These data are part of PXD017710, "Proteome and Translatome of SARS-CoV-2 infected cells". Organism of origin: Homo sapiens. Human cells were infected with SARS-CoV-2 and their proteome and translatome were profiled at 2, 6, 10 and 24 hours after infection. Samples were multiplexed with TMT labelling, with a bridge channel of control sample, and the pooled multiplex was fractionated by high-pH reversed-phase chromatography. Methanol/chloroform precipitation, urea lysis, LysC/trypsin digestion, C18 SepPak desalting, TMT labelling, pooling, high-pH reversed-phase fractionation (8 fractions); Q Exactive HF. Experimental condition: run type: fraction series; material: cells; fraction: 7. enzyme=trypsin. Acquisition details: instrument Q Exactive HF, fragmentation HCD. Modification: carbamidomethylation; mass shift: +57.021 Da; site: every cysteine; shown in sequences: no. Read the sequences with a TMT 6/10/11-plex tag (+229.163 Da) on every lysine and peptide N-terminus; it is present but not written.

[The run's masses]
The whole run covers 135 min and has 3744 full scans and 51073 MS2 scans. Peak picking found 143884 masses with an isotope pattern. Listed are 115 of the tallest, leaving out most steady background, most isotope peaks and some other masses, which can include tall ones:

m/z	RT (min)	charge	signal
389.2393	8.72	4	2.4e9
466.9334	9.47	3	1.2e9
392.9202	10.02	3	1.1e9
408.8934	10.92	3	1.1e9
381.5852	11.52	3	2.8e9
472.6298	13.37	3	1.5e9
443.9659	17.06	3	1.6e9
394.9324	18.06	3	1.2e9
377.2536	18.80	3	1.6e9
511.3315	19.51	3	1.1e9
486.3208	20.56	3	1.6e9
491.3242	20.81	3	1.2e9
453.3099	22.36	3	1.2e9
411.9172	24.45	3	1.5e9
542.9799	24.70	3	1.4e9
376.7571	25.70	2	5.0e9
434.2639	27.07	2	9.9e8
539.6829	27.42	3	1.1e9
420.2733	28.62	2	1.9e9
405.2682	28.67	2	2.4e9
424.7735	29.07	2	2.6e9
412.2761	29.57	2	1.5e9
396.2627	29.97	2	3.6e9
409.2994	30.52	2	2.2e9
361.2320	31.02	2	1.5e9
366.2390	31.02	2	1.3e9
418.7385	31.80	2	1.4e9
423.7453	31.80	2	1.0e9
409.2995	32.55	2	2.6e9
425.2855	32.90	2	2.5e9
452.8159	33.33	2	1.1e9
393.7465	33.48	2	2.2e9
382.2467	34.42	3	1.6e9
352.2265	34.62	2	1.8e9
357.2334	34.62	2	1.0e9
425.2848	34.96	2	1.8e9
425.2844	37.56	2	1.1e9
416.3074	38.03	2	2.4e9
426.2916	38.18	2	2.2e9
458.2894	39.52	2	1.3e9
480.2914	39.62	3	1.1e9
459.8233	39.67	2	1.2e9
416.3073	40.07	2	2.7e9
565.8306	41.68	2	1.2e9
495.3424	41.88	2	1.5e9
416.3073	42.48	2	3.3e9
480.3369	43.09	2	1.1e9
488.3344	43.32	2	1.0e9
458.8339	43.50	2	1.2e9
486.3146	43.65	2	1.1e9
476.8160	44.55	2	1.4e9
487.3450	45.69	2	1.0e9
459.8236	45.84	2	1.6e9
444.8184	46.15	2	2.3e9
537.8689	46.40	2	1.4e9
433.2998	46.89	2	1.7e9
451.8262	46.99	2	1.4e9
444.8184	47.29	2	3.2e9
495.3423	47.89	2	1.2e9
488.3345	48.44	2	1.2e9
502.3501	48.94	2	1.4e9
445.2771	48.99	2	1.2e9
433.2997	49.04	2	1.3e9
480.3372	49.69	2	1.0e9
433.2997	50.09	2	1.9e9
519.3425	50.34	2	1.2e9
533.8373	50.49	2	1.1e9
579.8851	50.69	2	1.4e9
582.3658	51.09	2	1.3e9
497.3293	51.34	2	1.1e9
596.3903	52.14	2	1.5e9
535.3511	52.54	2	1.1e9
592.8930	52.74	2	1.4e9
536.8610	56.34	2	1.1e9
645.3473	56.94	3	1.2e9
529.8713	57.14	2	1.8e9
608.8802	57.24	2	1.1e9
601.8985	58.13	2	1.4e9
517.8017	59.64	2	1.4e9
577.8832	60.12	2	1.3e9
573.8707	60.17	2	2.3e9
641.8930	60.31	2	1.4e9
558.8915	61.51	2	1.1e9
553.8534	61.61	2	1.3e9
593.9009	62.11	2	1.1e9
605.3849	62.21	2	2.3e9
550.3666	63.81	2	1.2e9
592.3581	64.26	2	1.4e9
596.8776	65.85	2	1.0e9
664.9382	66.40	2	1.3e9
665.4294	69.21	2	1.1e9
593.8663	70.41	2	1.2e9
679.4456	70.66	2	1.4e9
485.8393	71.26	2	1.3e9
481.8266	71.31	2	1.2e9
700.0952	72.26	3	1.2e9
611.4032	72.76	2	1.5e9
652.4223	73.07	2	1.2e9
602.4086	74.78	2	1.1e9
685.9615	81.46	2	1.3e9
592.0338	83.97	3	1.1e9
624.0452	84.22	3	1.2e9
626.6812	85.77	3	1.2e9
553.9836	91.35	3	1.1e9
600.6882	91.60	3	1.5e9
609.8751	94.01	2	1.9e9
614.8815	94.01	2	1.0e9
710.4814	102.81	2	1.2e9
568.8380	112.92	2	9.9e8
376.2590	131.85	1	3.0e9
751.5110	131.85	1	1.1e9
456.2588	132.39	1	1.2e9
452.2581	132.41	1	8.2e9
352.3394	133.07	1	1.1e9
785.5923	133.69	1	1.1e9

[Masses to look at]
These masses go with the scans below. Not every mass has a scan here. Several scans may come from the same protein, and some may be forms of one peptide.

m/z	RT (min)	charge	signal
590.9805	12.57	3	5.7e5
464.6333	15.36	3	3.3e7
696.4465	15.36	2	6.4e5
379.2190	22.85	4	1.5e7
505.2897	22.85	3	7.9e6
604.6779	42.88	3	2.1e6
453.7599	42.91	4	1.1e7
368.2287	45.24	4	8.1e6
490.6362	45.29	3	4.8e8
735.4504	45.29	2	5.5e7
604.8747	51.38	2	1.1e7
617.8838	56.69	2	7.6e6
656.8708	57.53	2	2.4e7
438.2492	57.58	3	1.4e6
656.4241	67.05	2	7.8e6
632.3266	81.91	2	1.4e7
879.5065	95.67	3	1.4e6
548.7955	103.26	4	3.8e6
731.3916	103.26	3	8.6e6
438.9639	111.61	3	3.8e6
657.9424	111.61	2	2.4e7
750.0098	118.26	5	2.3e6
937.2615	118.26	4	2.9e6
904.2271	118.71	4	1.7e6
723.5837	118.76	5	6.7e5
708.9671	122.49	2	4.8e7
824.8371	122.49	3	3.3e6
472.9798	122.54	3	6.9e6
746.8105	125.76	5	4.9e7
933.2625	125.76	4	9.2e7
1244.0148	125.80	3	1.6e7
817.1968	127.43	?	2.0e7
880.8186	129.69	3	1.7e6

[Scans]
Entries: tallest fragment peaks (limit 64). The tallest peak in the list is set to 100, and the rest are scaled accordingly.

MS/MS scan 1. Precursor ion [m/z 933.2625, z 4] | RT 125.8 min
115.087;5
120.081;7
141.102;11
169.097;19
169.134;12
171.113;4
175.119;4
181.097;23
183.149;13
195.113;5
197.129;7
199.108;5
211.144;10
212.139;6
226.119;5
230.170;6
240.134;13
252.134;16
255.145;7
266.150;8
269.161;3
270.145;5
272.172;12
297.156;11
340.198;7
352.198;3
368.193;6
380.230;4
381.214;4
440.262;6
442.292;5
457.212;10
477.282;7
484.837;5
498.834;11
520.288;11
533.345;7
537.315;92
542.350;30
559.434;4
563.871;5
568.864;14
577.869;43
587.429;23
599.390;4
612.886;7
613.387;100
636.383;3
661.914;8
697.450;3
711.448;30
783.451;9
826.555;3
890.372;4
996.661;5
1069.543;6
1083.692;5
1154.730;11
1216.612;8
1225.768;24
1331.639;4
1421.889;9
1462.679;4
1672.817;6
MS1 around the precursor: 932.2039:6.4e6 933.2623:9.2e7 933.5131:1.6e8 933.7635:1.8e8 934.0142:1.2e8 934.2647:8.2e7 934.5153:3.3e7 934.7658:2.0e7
Call: KPAAGLSAAPVPTAPAAGAPLMDFGNDFVPPAPR (firm, 99%)
Protein: Reticulon-4 (RTN4, Q9NQC3)
Fragment ions: 120.081 is immonium F, 141.102 is PA-CO internal, 169.097 is PA internal, 169.134 is PV-CO internal, 171.113 is GL internal, 175.119 is y1, 181.097 is PT-H2O internal, 183.149 is PL-CO internal, 195.113 is PP internal, 197.129 is PV internal, 199.108 is PT internal, 211.144 is PL internal, 226.119 is GAP internal, 230.170 is cleaved tag, 240.134 is PAA internal, 252.134 is PTA-H2O internal, 255.145 is y2-NH3, 266.150 is PPA internal, 269.161 is y5²⁺, 270.145 is PTA internal, 272.172 is y2, 297.156 is PAAG internal, 368.193 is PAAGA internal, 440.262 is y4, 442.292 is b5²⁺, 457.212 is PLMD internal, 498.834 is b6²⁺, 520.288 is y5-NH3, 533.345 is b7-H2O²⁺, 537.315 is y5, 542.350 is b7²⁺, 559.434 is a1, 568.864 is b8-H2O²⁺, 577.869 is b8²⁺, 587.429 is b1, 613.387 is b9²⁺, 636.383 is y6, 661.914 is b10²⁺, 711.448 is b11²⁺, 783.451 is y7, 826.555 is b4, 996.661 is b6, 1069.543 is y10, 1083.692 is b7, 1154.730 is b8, 1216.612 is y11, 1225.768 is b9, 1331.639 is y12, 1421.889 is b11, 1462.679 is y13, 1672.817 is y15

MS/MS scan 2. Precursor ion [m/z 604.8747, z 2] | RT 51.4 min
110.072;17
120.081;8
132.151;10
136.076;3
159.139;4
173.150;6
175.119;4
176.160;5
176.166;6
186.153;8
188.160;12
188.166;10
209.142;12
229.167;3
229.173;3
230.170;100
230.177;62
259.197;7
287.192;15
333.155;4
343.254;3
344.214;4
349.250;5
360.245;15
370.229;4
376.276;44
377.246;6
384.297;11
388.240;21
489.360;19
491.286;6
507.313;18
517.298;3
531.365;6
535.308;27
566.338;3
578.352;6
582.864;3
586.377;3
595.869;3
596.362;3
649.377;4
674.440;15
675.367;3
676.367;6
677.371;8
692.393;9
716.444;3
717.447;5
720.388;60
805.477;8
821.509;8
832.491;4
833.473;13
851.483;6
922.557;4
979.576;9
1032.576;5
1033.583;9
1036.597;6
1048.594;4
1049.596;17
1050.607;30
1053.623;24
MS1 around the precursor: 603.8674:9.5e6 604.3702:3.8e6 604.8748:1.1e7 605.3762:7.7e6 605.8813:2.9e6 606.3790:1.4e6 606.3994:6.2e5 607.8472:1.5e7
Call: GTFANIK (firm, 98%)
Protein: Iron-responsive element-binding protein 2 (IREB2, P48200)
Fragment ions: 120.081 is immonium F, 230.170 is cleaved tag, 259.197 is a1, 287.192 is b1, 333.155 is FAN internal, 360.245 is a2, 370.229 is b2-H2O, 376.276 is y1, 388.240 is b2, 489.360 is y2, 507.313 is a3, 517.298 is b3-H2O, 535.308 is b3, 586.377 is y3-NH3, 595.869 is prec-H2O²⁺, 596.362 is prec-NH3²⁺, 674.440 is y4, 692.393 is a5, 720.388 is b5, 805.477 is a6, 821.509 is y5, 833.473 is b6, 922.557 is y6

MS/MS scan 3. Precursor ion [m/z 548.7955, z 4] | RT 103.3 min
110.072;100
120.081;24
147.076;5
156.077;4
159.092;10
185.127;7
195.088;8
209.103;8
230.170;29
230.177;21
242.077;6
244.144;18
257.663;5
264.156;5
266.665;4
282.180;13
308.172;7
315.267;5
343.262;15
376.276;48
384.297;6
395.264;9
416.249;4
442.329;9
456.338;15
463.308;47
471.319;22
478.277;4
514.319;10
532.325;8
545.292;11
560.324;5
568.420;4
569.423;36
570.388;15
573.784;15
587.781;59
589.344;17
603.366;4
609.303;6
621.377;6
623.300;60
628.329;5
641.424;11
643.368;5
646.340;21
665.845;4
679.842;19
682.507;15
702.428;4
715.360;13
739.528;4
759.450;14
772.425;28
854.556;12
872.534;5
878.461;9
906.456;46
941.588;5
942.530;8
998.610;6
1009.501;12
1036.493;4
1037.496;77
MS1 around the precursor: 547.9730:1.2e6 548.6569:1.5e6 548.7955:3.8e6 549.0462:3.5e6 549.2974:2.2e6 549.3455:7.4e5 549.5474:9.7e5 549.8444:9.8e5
Call: WETPYMHALAAAASSK (firm, 99%)
Protein: Guanidinoacetate N-methyltransferase (GAMT, Q14353)
Fragment ions: 110.072 is immonium H, 159.092 is immonium W, 185.127 is AL internal, 209.103 is HA internal, 230.170 is cleaved tag, 266.665 is y3-H2O²⁺, 376.276 is y1, 416.249 is b1, 463.308 is y2, 532.325 is y3-H2O, 545.292 is b2, 587.781 is b7²⁺, 603.366 is y4-H2O, 621.377 is y4, 623.300 is b8²⁺, 628.329 is b3-H2O, 646.340 is b3, 679.842 is b9²⁺, 715.360 is b10²⁺, 878.461 is a5, 906.456 is b5, 1009.501 is a6, 1037.496 is b6

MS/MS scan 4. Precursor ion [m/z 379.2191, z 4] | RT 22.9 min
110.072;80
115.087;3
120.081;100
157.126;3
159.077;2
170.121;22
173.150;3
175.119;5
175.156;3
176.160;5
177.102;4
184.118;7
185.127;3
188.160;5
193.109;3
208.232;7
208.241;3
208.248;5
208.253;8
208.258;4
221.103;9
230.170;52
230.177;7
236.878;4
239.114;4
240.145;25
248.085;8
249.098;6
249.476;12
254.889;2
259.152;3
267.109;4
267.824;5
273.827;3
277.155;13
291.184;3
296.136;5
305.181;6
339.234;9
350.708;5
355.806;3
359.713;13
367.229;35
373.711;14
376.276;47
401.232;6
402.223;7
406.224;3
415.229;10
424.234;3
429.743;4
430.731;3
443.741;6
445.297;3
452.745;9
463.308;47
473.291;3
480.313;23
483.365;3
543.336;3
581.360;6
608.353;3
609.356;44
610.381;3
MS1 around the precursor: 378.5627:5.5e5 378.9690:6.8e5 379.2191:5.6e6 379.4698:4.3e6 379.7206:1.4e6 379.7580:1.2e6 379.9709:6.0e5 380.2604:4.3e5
Call: HLEHTGFSK (firm, 99%)
Protein: Iron-responsive element-binding protein 2 (IREB2, P48200)
Fragment ions: 110.072 is immonium H, 120.081 is immonium F, 159.077 is TG internal, 184.118 is b1²⁺, 221.103 is HT-H2O internal, 230.170 is cleaved tag, 239.114 is HT internal, 249.098 is EH-H2O internal, 249.476 is b4³⁺, 267.109 is EH internal, 296.136 is HTG internal, 305.181 is b3²⁺, 339.234 is a1, 367.229 is b1, 373.711 is b4²⁺, 376.276 is y1, 415.229 is b5-H2O²⁺, 424.234 is b5²⁺, 443.741 is b6-H2O²⁺, 445.297 is y2-H2O, 452.745 is b6²⁺, 463.308 is y2, 480.313 is b2, 581.360 is a3, 609.356 is b3, 610.381 is y3

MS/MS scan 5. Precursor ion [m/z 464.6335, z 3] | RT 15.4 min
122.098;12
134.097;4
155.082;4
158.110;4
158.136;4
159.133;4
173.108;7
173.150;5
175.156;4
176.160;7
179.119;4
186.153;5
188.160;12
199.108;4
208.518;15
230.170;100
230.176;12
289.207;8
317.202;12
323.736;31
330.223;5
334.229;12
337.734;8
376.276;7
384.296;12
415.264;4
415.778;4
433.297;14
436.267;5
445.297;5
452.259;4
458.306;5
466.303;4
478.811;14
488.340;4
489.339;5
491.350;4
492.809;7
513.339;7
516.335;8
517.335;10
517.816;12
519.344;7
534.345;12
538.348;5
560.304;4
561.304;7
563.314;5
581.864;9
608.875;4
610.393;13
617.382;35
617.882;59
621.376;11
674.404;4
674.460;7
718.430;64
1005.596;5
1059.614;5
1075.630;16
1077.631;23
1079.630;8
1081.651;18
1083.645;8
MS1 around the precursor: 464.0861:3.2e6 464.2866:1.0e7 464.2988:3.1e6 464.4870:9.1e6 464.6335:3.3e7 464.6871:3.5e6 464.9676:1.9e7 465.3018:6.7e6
Call: SKPSTGK (firm, 99%)
Protein: Cohesin subunit SA-2 (STAG2, Q8N3U4)
Fragment ions: 230.170 is cleaved tag, 289.207 is a1, 317.202 is b1, 337.734 is b2²⁺, 376.276 is y1, 433.297 is y2, 516.335 is y3-H2O, 534.345 is y3, 538.348 is y6²⁺, 621.376 is y4, 674.460 is b2, 718.430 is y5

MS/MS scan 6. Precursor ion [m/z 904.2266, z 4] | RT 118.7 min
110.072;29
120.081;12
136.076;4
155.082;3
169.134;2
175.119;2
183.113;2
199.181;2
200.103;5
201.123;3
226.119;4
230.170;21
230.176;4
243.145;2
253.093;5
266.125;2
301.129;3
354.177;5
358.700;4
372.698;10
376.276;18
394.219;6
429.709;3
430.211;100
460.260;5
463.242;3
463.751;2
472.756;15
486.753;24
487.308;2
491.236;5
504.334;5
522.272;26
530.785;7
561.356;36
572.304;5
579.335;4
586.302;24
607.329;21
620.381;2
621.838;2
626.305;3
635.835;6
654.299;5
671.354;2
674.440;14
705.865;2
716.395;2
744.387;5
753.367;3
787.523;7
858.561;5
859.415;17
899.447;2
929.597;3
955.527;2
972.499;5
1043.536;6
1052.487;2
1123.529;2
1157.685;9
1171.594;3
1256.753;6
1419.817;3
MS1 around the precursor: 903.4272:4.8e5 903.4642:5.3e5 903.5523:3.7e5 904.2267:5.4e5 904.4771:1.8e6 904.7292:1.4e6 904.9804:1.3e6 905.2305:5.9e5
Call: ETFHDIAQVASEFPGAQHYVGGNAALIGQK (firm, 99%)
Protein: ADP-dependent glucokinase (ADPGK, Q9BRR6)
Fragment ions: 110.072 is immonium H, 120.081 is immonium F, 136.076 is immonium Y, 155.082 is PG internal, 200.103 is AQ internal, 226.119 is PGA internal, 230.170 is cleaved tag, 253.093 is HD internal, 266.125 is QH internal, 301.129 is HY internal, 354.177 is PGAQ internal, 372.698 is b4²⁺, 376.276 is y1, 430.211 is b5²⁺, 460.260 is b2, 486.753 is b6²⁺, 487.308 is y2-NH3, 491.236 is PGAQH internal, 504.334 is y2, 522.272 is b7²⁺, 561.356 is y3, 586.302 is b8²⁺, 607.329 is b3, 635.835 is b9²⁺, 654.299 is PGAQHY internal, 671.354 is b10²⁺, 674.440 is y4, 705.865 is b11-H2O²⁺, 716.395 is a4, 744.387 is b4, 787.523 is y5, 858.561 is y6, 859.415 is b5, 929.597 is y7, 955.527 is y17²⁺, 972.499 is b6, 1043.536 is b7, 1157.685 is y10, 1171.594 is b8, 1256.753 is y11, 1419.817 is y12

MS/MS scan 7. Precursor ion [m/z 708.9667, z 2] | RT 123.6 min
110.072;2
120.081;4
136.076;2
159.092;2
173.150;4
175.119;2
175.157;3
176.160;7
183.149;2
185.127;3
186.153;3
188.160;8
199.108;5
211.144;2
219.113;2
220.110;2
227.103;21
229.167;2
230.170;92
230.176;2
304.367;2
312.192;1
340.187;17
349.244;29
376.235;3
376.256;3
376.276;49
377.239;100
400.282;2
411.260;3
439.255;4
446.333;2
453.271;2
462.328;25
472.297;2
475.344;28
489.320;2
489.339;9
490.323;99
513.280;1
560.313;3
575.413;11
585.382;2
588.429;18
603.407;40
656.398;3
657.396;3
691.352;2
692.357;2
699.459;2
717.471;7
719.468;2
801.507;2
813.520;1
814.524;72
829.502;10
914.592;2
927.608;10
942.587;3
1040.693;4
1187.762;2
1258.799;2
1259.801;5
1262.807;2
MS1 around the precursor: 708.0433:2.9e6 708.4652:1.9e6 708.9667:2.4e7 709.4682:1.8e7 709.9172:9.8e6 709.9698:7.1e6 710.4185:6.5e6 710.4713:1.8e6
Call: FIIPQ[+0.9840]IVK (firm, 99%)
Protein: L-lactate dehydrogenase B chain (LDHB, P07195)
Fragment ions: 120.081 is immonium F, 183.149 is IP-CO internal, 199.108 is PQ[+0.9840]-CO internal, 211.144 is IP internal, 227.103 is PQ[+0.9840] internal, 230.170 is cleaved tag, 340.187 is IPQ[+0.9840] internal, 349.244 is a1, 376.276 is y1, 377.239 is b1, 439.255 is PQ[+0.9840]IV internal, 453.271 is IIPQ[+0.9840] internal, 462.328 is a2, 475.344 is y2, 490.323 is b2, 575.413 is a3, 588.429 is y3, 603.407 is b3, 699.459 is y4-H2O, 717.471 is y4, 801.507 is a5, 814.524 is y5, 829.502 is b5, 914.592 is a6, 927.608 is y6, 942.587 is b6, 1040.693 is y7

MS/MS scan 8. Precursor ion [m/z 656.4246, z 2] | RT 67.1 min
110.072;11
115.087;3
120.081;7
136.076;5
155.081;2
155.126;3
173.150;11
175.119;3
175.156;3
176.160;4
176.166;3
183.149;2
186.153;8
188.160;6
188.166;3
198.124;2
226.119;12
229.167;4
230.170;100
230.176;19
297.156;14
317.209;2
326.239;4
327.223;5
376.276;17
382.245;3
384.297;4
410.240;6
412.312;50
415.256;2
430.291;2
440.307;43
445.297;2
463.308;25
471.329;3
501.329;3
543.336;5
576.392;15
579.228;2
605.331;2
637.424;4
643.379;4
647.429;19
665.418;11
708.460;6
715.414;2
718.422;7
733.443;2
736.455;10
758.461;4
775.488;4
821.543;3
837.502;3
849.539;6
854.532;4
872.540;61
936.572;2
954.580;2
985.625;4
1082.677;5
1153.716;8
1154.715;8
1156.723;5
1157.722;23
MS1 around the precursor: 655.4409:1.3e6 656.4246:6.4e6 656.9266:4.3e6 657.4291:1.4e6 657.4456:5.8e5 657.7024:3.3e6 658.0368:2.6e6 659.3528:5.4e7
Call: PLPQALSK (firm, 99%)
Protein: Exosome complex component 10 (EXOSC10, Q01780)
Fragment ions: 198.124 is PQ-CO internal, 226.119 is PQ internal, 230.170 is cleaved tag, 297.156 is PQA internal, 327.223 is b1, 376.276 is y1, 410.240 is LPQA internal, 412.312 is a2, 440.307 is b2, 445.297 is y2-H2O, 463.308 is y2, 576.392 is y3, 637.424 is a4, 647.429 is y4, 665.418 is b4, 708.460 is a5, 736.455 is b5, 758.461 is y5-NH3, 775.488 is y5, 821.543 is a6, 849.539 is b6, 854.532 is y6-H2O, 872.540 is y6, 936.572 is b7, 985.625 is y7

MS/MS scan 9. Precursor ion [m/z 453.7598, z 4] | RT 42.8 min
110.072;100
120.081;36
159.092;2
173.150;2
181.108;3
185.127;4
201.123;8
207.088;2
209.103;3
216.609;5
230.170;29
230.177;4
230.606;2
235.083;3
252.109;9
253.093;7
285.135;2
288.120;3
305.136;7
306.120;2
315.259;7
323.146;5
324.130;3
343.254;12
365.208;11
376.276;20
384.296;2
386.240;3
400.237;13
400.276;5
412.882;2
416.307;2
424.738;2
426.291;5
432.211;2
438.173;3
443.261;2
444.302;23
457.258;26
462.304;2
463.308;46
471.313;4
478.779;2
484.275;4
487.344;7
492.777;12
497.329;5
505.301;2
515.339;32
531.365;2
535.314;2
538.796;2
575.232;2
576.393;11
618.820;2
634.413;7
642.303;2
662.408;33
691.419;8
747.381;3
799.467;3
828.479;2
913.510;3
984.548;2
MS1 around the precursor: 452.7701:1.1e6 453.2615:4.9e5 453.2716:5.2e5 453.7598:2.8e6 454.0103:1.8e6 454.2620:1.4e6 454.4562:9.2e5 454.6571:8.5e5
Call: ITAFHNAHDLSK (firm, 99%)
Protein: Cohesin subunit SA-2 (STAG2, Q8N3U4)
Fragment ions: 110.072 is immonium H, 120.081 is immonium F, 181.108 is AH-CO internal, 201.123 is LS internal, 209.103 is AH internal, 230.170 is cleaved tag, 252.109 is HN internal, 253.093 is HD internal, 285.135 is FH internal, 315.259 is a1, 323.146 is HNA internal, 324.130 is AHD internal, 343.254 is b1, 376.276 is y1, 400.237 is b5²⁺, 412.882 is b9³⁺, 416.307 is a2, 426.291 is b2-H2O, 438.173 is NAHD internal, 444.302 is b2, 457.258 is b6²⁺, 463.308 is y2, 487.344 is a3, 492.777 is b7²⁺, 497.329 is b3-H2O, 515.339 is b3, 576.393 is y3, 618.820 is b9²⁺, 634.413 is a4, 662.408 is b4, 691.419 is y4, 799.467 is b5, 828.479 is y5, 913.510 is b6, 984.548 is b7

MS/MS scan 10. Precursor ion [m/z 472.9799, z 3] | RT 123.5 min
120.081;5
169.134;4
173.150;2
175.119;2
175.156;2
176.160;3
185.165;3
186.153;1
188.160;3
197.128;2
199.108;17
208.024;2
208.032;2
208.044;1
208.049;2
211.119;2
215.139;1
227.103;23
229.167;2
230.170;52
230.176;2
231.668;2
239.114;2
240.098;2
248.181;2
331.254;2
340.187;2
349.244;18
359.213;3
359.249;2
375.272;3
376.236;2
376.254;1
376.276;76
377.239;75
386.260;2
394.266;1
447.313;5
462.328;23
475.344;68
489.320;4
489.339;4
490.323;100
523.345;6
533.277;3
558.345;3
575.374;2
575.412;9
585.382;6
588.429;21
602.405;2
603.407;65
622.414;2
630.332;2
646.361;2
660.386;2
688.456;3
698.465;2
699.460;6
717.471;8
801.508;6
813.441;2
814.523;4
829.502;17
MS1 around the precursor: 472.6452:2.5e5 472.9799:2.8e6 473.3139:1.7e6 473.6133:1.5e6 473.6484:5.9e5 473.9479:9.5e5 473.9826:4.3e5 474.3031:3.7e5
The same neutral mass as scan 7, at another charge and at about the same time. Shared peaks include that scan's b2, b3, b5, y1, y2, y3, y4 and y5.
Call: FIIPQ[+0.9840]IVK (firm, 99%)
Protein: L-lactate dehydrogenase B chain (LDHB, P07195)
Fragment ions: 120.081 is immonium F, 199.108 is PQ[+0.9840]-CO internal, 227.103 is PQ[+0.9840] internal, 230.170 is cleaved tag, 340.187 is IPQ[+0.9840] internal, 349.244 is a1, 359.249 is y1-NH3, 376.276 is y1, 377.239 is b1, 462.328 is a2, 475.344 is y2, 490.323 is b2, 575.412 is a3, 588.429 is y3, 603.407 is b3, 699.460 is y4-H2O, 717.471 is y4, 801.508 is a5, 814.523 is y5, 829.502 is b5

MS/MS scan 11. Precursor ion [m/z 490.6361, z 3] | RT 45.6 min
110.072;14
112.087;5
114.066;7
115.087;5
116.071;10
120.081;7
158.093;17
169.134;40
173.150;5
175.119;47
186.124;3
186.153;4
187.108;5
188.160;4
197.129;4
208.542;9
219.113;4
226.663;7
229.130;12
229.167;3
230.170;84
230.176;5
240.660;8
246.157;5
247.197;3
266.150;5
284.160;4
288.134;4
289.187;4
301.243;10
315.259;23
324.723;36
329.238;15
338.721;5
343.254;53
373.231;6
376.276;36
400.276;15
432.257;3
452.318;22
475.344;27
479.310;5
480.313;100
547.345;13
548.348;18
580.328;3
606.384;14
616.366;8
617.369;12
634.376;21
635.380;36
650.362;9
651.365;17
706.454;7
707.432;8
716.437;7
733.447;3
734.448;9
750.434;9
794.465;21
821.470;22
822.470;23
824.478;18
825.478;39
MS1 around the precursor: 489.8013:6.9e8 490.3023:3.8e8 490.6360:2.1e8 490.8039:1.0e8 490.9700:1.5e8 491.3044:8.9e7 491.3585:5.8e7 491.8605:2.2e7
Call: IHPVSTMVK (firm, 99%)
Protein: L-lactate dehydrogenase B chain (LDHB, P07195)
Fragment ions: 110.072 is immonium H, 230.170 is cleaved tag, 240.660 is b2²⁺, 266.150 is PVS-H2O internal, 284.160 is PVS internal, 289.187 is b3²⁺, 315.259 is a1, 338.721 is b4²⁺, 343.254 is b1, 373.231 is b5-H2O²⁺, 376.276 is y1, 452.318 is a2, 475.344 is y2, 480.313 is b2, 606.384 is y3, 707.432 is y4, 794.465 is y5
Probable co-eluting peptide: VAFSVAR, charge 2, m/z 489.80; its peaks: 175.119 is y1, 246.157 is y2, 400.276 is b2, 432.257 is y4, 547.345 is b3, 634.376 is b4, 650.362 is y6, 733.447 is b5

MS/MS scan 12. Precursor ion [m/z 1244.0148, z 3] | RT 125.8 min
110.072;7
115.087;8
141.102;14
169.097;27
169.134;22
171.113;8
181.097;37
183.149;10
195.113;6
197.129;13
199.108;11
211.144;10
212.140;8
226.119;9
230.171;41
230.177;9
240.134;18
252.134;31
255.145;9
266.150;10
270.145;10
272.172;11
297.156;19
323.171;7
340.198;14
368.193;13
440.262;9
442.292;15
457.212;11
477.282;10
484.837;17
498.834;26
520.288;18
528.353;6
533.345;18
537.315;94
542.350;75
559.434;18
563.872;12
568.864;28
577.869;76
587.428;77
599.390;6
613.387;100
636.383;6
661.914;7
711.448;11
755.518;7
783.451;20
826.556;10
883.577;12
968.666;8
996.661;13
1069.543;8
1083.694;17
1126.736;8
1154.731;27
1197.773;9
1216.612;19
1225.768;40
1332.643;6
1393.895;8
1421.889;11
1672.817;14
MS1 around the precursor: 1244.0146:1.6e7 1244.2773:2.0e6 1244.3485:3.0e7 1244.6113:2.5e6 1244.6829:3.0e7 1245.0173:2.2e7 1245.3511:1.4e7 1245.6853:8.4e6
Same neutral mass as scan 1, at another charge and at about the same time. The peaks in common include scan 1's y2, y4, y5, y6, y7, y10, y11 and y15.
Call: KPAAGLSAAPVPTAPAAGAPLMDFGNDFVPPAPR (firm, 99%)
Protein: Reticulon-4 (RTN4, Q9NQC3)
Fragment ions: 141.102 is PA-CO internal, 169.097 is PA internal, 169.134 is PV-CO internal, 171.113 is GL internal, 181.097 is PT-H2O internal, 183.149 is PL-CO internal, 195.113 is PP internal, 197.129 is PV internal, 199.108 is PT internal, 211.144 is PL internal, 226.119 is GAP internal, 230.171 is cleaved tag, 240.134 is PAA internal, 252.134 is PTA-H2O internal, 255.145 is y2-NH3, 266.150 is PPA internal, 270.145 is PTA internal, 272.172 is y2, 297.156 is PAAG internal, 368.193 is PAAGA internal, 440.262 is y4, 442.292 is b5²⁺, 457.212 is PLMD internal, 498.834 is b6²⁺, 520.288 is y5-NH3, 533.345 is b7-H2O²⁺, 537.315 is y5, 542.350 is b7²⁺, 559.434 is a1, 568.864 is b8-H2O²⁺, 577.869 is b8²⁺, 587.428 is b1, 613.387 is b9²⁺, 636.383 is y6, 661.914 is b10²⁺, 711.448 is b11²⁺, 755.518 is b3, 783.451 is y7, 826.556 is b4, 883.577 is b5, 968.666 is a6, 996.661 is b6, 1069.543 is y10, 1083.694 is b7, 1126.736 is a8, 1154.731 is b8, 1197.773 is a9, 1216.612 is y11, 1225.768 is b9, 1393.895 is a11, 1421.889 is b11, 1672.817 is y15

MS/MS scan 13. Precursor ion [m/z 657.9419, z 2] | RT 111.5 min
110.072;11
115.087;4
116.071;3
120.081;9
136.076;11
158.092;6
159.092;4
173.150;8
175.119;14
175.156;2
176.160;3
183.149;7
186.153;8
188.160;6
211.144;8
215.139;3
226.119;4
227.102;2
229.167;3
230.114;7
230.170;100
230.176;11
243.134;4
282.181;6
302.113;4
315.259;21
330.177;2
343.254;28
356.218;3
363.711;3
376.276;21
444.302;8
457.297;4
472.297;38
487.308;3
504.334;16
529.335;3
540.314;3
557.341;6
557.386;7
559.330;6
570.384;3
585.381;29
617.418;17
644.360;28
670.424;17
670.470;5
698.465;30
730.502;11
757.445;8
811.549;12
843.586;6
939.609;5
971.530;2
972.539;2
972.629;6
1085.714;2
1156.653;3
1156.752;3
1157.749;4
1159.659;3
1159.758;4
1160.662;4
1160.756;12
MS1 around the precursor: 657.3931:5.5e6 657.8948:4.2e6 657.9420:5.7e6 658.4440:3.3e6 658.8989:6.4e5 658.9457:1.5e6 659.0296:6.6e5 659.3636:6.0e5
Call: LELLLQK (good, 90%)
Protein: Cohesin subunit SA-2 (STAG2, Q8N3U4) (or a close relative)
Fragment ions: 215.139 is EL-CO internal, 230.170 is cleaved tag, 243.134 is EL internal, 315.259 is a1, 343.254 is b1, 356.218 is ELL internal, 376.276 is y1, 444.302 is a2, 472.297 is b2, 487.308 is y2-NH3, 504.334 is y2, 557.386 is a3, 585.381 is b3, 617.418 is y3, 670.470 is a4, 698.465 is b4, 730.502 is y4, 811.549 is b5, 843.586 is y5, 939.609 is b6, 972.629 is y6
Probable co-eluting peptide: LWDIPLATR, charge 2, m/z 657.39; its peaks: 175.119 is y1, 529.335 is b2, 557.341 is y5, 644.360 is b3, 670.424 is y6, 757.445 is b4, 971.530 is y8

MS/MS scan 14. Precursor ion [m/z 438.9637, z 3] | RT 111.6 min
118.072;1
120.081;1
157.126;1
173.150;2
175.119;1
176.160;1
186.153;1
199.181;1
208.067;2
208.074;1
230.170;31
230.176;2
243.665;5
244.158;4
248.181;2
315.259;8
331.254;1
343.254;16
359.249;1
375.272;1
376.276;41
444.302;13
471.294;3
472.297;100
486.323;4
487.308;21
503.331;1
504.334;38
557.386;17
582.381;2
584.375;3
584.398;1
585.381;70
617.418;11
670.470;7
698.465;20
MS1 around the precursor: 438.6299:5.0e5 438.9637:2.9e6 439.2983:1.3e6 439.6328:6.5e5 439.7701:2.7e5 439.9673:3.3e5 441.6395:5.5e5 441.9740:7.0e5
The same neutral mass as scan 13, at another charge and at about the same time. Shared peaks include scan 13's b1, b2, b3, b4, y1, y2 and y3.
Call: LELLLQK (good, 90%)
Protein: Cohesin subunit SA-2 (STAG2, Q8N3U4) (or a close relative)
Fragment ions: 230.170 is cleaved tag, 244.158 is y2-NH3²⁺, 315.259 is a1, 343.254 is b1, 359.249 is y1-NH3, 376.276 is y1, 444.302 is a2, 472.297 is b2, 486.323 is y2-H2O, 487.308 is y2-NH3, 504.334 is y2, 557.386 is a3, 585.381 is b3, 617.418 is y3, 670.470 is a4, 698.465 is b4

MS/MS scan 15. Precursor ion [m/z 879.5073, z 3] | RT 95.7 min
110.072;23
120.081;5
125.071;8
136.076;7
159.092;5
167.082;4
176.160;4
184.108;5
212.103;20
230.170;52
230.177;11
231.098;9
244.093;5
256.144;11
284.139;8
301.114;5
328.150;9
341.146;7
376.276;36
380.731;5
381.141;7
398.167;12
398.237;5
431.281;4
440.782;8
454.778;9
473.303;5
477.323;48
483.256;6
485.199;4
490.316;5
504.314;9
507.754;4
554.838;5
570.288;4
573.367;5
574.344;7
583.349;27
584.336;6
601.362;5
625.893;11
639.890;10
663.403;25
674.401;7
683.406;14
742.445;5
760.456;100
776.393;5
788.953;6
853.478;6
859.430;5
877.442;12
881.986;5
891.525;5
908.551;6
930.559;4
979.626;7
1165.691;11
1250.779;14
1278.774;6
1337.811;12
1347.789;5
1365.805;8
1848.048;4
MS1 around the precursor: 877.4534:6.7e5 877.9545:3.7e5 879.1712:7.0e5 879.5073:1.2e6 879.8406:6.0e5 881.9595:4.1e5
Call: SRQPPLVTGISPNEGIPWTK selected as M+1 (firm, 99%)
Protein: Exocyst complex component 2 (EXOC2, Q96KP1)
Fragment ions: 159.092 is immonium W, 184.108 is PN-CO internal, 212.103 is PN internal, 230.170 is cleaved tag, 244.093 is NE internal, 256.144 is PW-CO internal, 284.139 is PW internal, 301.114 is NEG internal, 341.146 is PNE internal, 376.276 is y1, 380.731 is y4²⁺, 398.167 is PNEG internal, 398.237 is b5²⁺, 454.778 is b6²⁺, 473.303 is b2, 477.323 is y2, 504.314 is b7²⁺, 554.838 is b8²⁺, 573.367 is a3, 574.344 is b9-H2O²⁺, 583.349 is b9²⁺, 584.336 is b3-NH3, 601.362 is b3, 639.890 is b10²⁺, 663.403 is y3, 674.401 is b11-H2O²⁺, 683.406 is b11²⁺, 742.445 is y4-H2O, 760.456 is y4, 788.953 is b13²⁺, 853.478 is b14²⁺, 881.986 is b15²⁺, 891.525 is b6-NH3, 908.551 is b6, 930.559 is y6, 1165.691 is b9, 1250.779 is a10, 1278.774 is b10, 1337.811 is a11, 1347.789 is b11-H2O, 1365.805 is b11

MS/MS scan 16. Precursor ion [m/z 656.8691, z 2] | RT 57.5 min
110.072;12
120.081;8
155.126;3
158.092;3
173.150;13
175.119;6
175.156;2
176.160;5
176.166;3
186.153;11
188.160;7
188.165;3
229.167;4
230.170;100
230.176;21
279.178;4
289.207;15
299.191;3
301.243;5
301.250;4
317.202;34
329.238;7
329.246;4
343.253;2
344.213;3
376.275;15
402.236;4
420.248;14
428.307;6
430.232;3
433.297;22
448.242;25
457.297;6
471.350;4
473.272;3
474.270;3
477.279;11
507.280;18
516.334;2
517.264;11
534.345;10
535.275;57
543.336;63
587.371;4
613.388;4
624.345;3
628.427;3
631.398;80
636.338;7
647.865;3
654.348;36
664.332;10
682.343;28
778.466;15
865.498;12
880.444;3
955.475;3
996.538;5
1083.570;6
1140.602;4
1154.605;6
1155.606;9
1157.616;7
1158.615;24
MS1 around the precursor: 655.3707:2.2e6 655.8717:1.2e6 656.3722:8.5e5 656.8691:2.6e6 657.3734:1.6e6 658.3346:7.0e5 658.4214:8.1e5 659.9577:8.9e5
Call: SMSFPTGK (firm, 99%)
Protein: Exosome complex component 10 (EXOSC10, Q01780)
Fragment ions: 120.081 is immonium F, 230.170 is cleaved tag, 289.207 is a1, 317.202 is b1, 376.275 is y1, 420.248 is a2, 430.232 is b2-H2O, 433.297 is y2, 448.242 is b2, 507.280 is a3, 516.334 is y3-H2O, 517.264 is b3-H2O, 534.345 is y3, 535.275 is b3, 613.388 is y4-H2O, 631.398 is y4, 647.865 is prec-H2O²⁺, 654.348 is a4, 664.332 is b4-H2O, 682.343 is b4, 778.466 is y5, 865.498 is y6, 880.444 is b6, 996.538 is y7

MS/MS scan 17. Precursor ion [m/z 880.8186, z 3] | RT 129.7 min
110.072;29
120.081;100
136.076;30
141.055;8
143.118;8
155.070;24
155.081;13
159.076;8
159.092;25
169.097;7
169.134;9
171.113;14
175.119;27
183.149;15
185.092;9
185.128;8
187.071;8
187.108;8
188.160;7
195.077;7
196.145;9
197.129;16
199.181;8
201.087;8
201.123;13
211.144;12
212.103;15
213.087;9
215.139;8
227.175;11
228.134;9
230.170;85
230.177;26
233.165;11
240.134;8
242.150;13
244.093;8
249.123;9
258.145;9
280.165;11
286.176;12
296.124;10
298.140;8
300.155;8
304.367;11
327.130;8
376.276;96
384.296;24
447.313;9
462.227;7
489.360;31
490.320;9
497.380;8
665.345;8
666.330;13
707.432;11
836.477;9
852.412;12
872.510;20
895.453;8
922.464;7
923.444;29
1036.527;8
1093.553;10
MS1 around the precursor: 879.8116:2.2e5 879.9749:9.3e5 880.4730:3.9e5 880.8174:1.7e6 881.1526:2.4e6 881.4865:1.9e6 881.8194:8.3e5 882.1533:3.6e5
Call: GYTN[+0.9840]WAIGLSVADLIESMLK (good, 85%)
Protein: L-lactate dehydrogenase B chain (LDHB, P07195)
Fragment ions: 136.076 is immonium Y, 159.092 is immonium W, 230.170 is cleaved tag, 240.134 is GLS-H2O internal, 242.150 is AIG internal, 258.145 is GLS internal, 300.155 is ADL internal, 376.276 is y1, 489.360 is y2, 666.330 is b4, 707.432 is y4, 836.477 is y5, 852.412 is b5, 895.453 is a6, 923.444 is b6, 1036.527 is b7, 1093.553 is b8

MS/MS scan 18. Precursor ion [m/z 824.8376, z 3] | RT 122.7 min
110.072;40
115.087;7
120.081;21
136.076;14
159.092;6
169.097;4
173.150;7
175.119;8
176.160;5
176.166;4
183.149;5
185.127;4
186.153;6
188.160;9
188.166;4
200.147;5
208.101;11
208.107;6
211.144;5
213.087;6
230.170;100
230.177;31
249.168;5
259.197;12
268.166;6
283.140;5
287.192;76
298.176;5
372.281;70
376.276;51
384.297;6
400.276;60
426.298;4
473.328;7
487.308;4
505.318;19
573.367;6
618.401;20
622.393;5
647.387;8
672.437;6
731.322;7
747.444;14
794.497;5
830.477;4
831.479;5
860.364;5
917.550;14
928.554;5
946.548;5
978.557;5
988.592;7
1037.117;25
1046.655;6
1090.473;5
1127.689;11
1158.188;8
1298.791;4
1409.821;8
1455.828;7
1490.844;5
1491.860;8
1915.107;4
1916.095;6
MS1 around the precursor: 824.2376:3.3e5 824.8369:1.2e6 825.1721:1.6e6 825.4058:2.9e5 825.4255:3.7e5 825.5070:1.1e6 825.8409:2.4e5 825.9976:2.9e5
Call: GIPPLSLRPANPLGIEIEK (firm, 99%)
Protein: Exocyst complex component 2 (EXOC2, Q96KP1)
Fragment ions: 169.097 is PA internal, 183.149 is IP-CO internal, 211.144 is IP internal, 230.170 is cleaved tag, 259.197 is a1, 268.166 is PLG internal, 283.140 is PAN internal, 287.192 is b1, 298.176 is PLS internal, 372.281 is a2, 376.276 is y1, 400.276 is b2, 487.308 is y2-H2O, 505.318 is y2, 618.401 is y3, 747.444 is y4, 794.497 is b6, 917.550 is y6, 988.592 is y16²⁺, 1037.117 is y17²⁺, 1046.655 is b8-NH3, 1127.689 is y8, 1409.821 is y11

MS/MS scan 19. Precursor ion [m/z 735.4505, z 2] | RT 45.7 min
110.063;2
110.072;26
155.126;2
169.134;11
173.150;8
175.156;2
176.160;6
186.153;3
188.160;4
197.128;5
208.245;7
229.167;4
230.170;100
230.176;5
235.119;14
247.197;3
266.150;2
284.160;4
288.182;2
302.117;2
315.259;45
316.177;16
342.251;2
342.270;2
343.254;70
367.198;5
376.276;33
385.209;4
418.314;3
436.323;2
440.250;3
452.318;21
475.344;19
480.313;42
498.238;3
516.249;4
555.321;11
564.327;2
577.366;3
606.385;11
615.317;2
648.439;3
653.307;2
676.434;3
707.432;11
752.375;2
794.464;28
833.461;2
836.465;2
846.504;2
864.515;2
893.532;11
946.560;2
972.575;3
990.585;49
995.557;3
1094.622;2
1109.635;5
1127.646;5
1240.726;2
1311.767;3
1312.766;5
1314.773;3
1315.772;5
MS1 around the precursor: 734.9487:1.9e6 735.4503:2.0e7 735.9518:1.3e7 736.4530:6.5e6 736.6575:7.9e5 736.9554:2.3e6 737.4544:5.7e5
Same neutral mass as scan 11, at another charge and at about the same time. Shared peaks include scan 11's b1, b2, y1, y2, y3, y4 and y5.
Call: IHPVSTMVK (firm, 99%)
Protein: L-lactate dehydrogenase B chain (LDHB, P07195)
Fragment ions: 110.072 is immonium H, 169.134 is PV-CO internal, 197.128 is PV internal, 230.170 is cleaved tag, 235.119 is HP internal, 266.150 is PVS-H2O internal, 284.160 is PVS internal, 315.259 is a1, 343.254 is b1, 376.276 is y1, 385.209 is PVST internal, 452.318 is a2, 475.344 is y2, 480.313 is b2, 516.249 is PVSTM internal, 555.321 is y8-H2O²⁺, 564.327 is y8²⁺, 577.366 is b3, 606.385 is y3, 615.317 is PVSTMV internal, 648.439 is a4, 676.434 is b4, 707.432 is y4, 794.464 is y5, 846.504 is b6-H2O, 864.515 is b6, 893.532 is y6, 972.575 is y7-H2O, 990.585 is y7, 995.557 is b7, 1094.622 is b8, 1109.635 is y8-H2O, 1127.646 is y8

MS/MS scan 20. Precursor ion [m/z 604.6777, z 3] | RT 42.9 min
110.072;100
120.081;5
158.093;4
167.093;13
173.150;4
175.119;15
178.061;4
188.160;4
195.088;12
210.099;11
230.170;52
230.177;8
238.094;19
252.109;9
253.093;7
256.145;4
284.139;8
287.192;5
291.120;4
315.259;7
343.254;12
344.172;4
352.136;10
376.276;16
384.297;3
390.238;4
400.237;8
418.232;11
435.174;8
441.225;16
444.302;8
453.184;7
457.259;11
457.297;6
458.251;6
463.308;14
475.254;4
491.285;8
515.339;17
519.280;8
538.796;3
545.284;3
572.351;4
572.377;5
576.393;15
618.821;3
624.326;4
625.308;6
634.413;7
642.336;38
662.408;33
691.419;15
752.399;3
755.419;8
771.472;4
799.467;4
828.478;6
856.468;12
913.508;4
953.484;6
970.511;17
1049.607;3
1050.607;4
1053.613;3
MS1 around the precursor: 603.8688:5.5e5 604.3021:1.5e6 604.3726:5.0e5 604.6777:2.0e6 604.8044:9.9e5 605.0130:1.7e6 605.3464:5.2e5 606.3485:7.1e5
The same neutral mass as scan 9, at another charge and at about the same time. The peaks in common include scan 9's b6, b6²⁺, b9²⁺, y1, y2, y3, y4 and y5.
Call: ITAFHNAHDLSK (firm, 99%)
Protein: Cohesin subunit SA-2 (STAG2, Q8N3U4)
Fragment ions: 110.072 is immonium H, 120.081 is immonium F, 230.170 is cleaved tag, 252.109 is HN internal, 253.093 is HD internal, 315.259 is a1, 343.254 is b1, 376.276 is y1, 400.237 is b5²⁺, 444.302 is b2, 457.259 is b6²⁺, 463.308 is y2, 515.339 is b3, 576.393 is y3, 618.821 is b9²⁺, 634.413 is a4, 662.408 is b4, 691.419 is y4, 771.472 is a5, 799.467 is b5, 828.478 is y5, 913.508 is b6

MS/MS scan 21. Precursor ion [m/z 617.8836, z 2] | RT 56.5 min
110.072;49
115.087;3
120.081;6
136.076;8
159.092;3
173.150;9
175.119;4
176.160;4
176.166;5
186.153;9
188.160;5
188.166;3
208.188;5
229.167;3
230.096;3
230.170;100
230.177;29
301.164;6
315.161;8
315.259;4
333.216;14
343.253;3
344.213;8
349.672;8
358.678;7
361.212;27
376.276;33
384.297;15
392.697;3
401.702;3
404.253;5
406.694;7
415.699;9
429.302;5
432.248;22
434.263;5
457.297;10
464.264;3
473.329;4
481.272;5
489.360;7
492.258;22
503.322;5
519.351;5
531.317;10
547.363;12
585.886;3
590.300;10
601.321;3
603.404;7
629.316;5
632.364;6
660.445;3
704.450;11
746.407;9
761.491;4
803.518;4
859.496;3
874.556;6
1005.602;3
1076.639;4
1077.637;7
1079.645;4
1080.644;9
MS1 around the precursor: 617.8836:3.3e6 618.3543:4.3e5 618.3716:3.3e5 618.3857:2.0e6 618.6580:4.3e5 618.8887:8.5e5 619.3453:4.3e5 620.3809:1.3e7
Call: MAVTNLK (firm, 99%)
Protein: Exocyst complex component 2 (EXOC2, Q96KP1)
Fragment ions: 230.170 is cleaved tag, 333.216 is a1, 344.213 is y4-NH3²⁺, 361.212 is b1, 376.276 is y1, 404.253 is a2, 432.248 is b2, 489.360 is y2, 503.322 is a3, 531.317 is b3, 603.404 is y3, 632.364 is b4, 704.450 is y4, 746.407 is b5, 803.518 is y5, 859.496 is b6, 874.556 is y6

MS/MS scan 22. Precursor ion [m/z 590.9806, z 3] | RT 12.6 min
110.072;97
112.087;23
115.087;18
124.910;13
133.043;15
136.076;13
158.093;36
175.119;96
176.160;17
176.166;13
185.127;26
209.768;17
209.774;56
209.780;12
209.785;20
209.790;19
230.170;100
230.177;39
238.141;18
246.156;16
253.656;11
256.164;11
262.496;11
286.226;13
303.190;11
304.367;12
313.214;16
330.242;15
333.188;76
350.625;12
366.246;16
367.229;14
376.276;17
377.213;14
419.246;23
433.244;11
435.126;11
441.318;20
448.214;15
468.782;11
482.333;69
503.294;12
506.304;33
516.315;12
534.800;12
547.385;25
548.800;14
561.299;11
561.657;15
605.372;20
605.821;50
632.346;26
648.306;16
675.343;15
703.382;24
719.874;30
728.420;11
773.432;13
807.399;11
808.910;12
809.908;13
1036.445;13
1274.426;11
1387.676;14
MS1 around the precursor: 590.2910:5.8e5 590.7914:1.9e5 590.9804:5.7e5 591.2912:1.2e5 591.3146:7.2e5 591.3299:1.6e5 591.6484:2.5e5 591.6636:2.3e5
Call: HRVIGSGCNLDSAR (firm, 99%)
Protein: L-lactate dehydrogenase B chain (LDHB, P07195)
Fragment ions: 110.072 is immonium H, 112.087 is immonium R-NH3, 133.043 is immonium C(cam), 158.093 is y1-NH3, 175.119 is y1, 230.170 is cleaved tag, 246.156 is y2, 253.656 is b2-NH3²⁺, 303.190 is b3-NH3²⁺, 333.188 is y3, 367.229 is b1, 448.214 is y4, 468.782 is b7²⁺, 506.304 is b2-NH3, 548.800 is b8²⁺, 561.299 is y5, 605.372 is b3-NH3, 605.821 is b9²⁺, 675.343 is y6, 719.874 is b11²⁺, 1036.445 is y10, 1387.676 is y13-NH3

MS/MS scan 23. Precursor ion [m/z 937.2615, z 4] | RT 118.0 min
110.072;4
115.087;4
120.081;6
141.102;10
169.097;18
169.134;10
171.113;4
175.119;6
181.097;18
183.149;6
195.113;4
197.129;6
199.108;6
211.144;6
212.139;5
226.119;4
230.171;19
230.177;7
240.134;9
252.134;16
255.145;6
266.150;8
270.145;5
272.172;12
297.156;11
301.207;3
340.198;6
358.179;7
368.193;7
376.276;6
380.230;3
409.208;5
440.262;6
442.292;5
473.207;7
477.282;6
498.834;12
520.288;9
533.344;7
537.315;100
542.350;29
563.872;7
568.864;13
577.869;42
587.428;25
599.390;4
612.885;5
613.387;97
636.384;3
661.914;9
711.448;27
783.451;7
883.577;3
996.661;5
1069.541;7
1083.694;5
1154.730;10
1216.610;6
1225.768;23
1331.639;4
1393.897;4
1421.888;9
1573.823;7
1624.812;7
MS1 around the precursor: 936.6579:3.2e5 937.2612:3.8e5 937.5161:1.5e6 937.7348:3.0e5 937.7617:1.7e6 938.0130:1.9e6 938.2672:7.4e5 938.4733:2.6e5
Compared with scan 12, this peptide measures about 15.99 Da heavier. The peaks in common include scan 12's b11²⁺, y2, y4, y5, y6, y7, y10 and y11.
Call: KPAAGLSAAPVPTAPAAGAPLM[+15.9949]DFGNDFVPPAPR (firm, 99%)
Protein: Reticulon-4 (RTN4, Q9NQC3)
Fragment ions: 120.081 is immonium F, 141.102 is PA-CO internal, 169.097 is PA internal, 169.134 is PV-CO internal, 171.113 is GL internal, 175.119 is y1, 181.097 is PT-H2O internal, 183.149 is PL-CO internal, 195.113 is PP internal, 197.129 is PV internal, 199.108 is PT internal, 211.144 is PL internal, 226.119 is GAP internal, 230.171 is cleaved tag, 240.134 is PAA internal, 252.134 is PTA-H2O internal, 255.145 is y2-NH3, 266.150 is PPA internal, 270.145 is PTA internal, 272.172 is y2, 297.156 is PAAG internal, 358.179 is PLM[+15.9949] internal, 368.193 is PAAGA internal, 440.262 is y4, 442.292 is b5²⁺, 473.207 is PLM[+15.9949]D internal, 498.834 is b6²⁺, 520.288 is y5-NH3, 533.344 is b7-H2O²⁺, 537.315 is y5, 542.350 is b7²⁺, 568.864 is b8-H2O²⁺, 577.869 is b8²⁺, 587.428 is b1, 613.387 is b9²⁺, 636.384 is y6, 661.914 is b10²⁺, 711.448 is b11²⁺, 783.451 is y7, 883.577 is b5, 996.661 is b6, 1069.541 is y10, 1083.694 is b7, 1154.730 is b8, 1216.610 is y11, 1225.768 is b9, 1331.639 is y12, 1393.897 is a11, 1421.888 is b11, 1624.812 is y15-CH4SO

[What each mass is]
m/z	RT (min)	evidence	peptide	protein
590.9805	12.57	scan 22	HRVIGSGCNLDSAR	LDHB
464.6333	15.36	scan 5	SKPSTGK	STAG2
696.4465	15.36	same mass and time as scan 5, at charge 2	SKPSTGK	STAG2
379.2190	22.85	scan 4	HLEHTGFSK	IREB2
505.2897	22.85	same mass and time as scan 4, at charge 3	HLEHTGFSK	IREB2
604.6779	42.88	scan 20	ITAFHNAHDLSK	STAG2
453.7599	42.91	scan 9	ITAFHNAHDLSK	STAG2
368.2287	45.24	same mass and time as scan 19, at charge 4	IHPVSTMVK	LDHB
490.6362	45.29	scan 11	IHPVSTMVK	LDHB
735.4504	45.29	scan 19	IHPVSTMVK	LDHB
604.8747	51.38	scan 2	GTFANIK	IREB2
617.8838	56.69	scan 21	MAVTNLK	EXOC2
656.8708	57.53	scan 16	SMSFPTGK	EXOSC10
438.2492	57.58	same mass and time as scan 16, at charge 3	SMSFPTGK	EXOSC10
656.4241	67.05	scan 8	PLPQALSK	EXOSC10
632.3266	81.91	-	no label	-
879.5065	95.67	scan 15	SRQPPLVTGISPNEGIPWTK selected as M+1	EXOC2
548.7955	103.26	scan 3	WETPYMHALAAAASSK	GAMT
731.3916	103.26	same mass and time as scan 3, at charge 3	WETPYMHALAAAASSK	GAMT
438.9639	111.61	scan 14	LELLLQK	STAG2 (or a close relative)
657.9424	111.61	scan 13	LELLLQK	STAG2 (or a close relative)
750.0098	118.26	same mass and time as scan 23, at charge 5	KPAAGLSAAPVPTAPAAGAPLM[+15.9949]DFGNDFVPPAPR	RTN4
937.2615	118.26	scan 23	KPAAGLSAAPVPTAPAAGAPLM[+15.9949]DFGNDFVPPAPR	RTN4
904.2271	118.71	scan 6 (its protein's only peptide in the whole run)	ETFHDIAQVASEFPGAQHYVGGNAALIGQK	ADPGK (rests on one peptide)
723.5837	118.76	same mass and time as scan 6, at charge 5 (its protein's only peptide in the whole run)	ETFHDIAQVASEFPGAQHYVGGNAALIGQK	ADPGK (rests on one peptide)
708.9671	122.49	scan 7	FIIPQ[+0.9840]IVK	LDHB
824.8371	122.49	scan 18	GIPPLSLRPANPLGIEIEK	EXOC2
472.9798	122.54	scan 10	FIIPQ[+0.9840]IVK	LDHB
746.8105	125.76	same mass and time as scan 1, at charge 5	KPAAGLSAAPVPTAPAAGAPLMDFGNDFVPPAPR	RTN4
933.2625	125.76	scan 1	KPAAGLSAAPVPTAPAAGAPLMDFGNDFVPPAPR	RTN4
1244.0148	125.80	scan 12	KPAAGLSAAPVPTAPAAGAPLMDFGNDFVPPAPR	RTN4
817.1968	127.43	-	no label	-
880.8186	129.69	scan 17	GYTN[+0.9840]WAIGLSVADLIESMLK	LDHB

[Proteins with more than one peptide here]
- Scans 2 and 4: 2 peptides of Iron-responsive element-binding protein 2 (IREB2, P48200). These scans cover residues 394-402 and 797-803 of its 963 residues.
- Scans 5, 9, 13, 14 and 20: 3 peptides of Cohesin subunit SA-2 (STAG2, Q8N3U4). These scans cover residues 264-270, 694-705 and 1075-1081 of its 1231 residues. 1 of the peptides could also come from a close relative.
- Scans 7, 10, 11, 17, 19 and 22: 4 peptides of L-lactate dehydrogenase B chain (LDHB, P07195). These scans cover residues 120-127, 157-170, 247-266 and 271-279 of its 334 residues.
- Scans 8 and 16: 2 peptides of Exosome complex component 10 (EXOSC10, Q01780). These scans cover residues 211-218 and 866-873 of its 885 residues.
- Scans 15, 18 and 21: 3 peptides of Exocyst complex component 2 (EXOC2, Q96KP1). These scans cover residues 4-23, 123-141 and 185-191 of its 924 residues.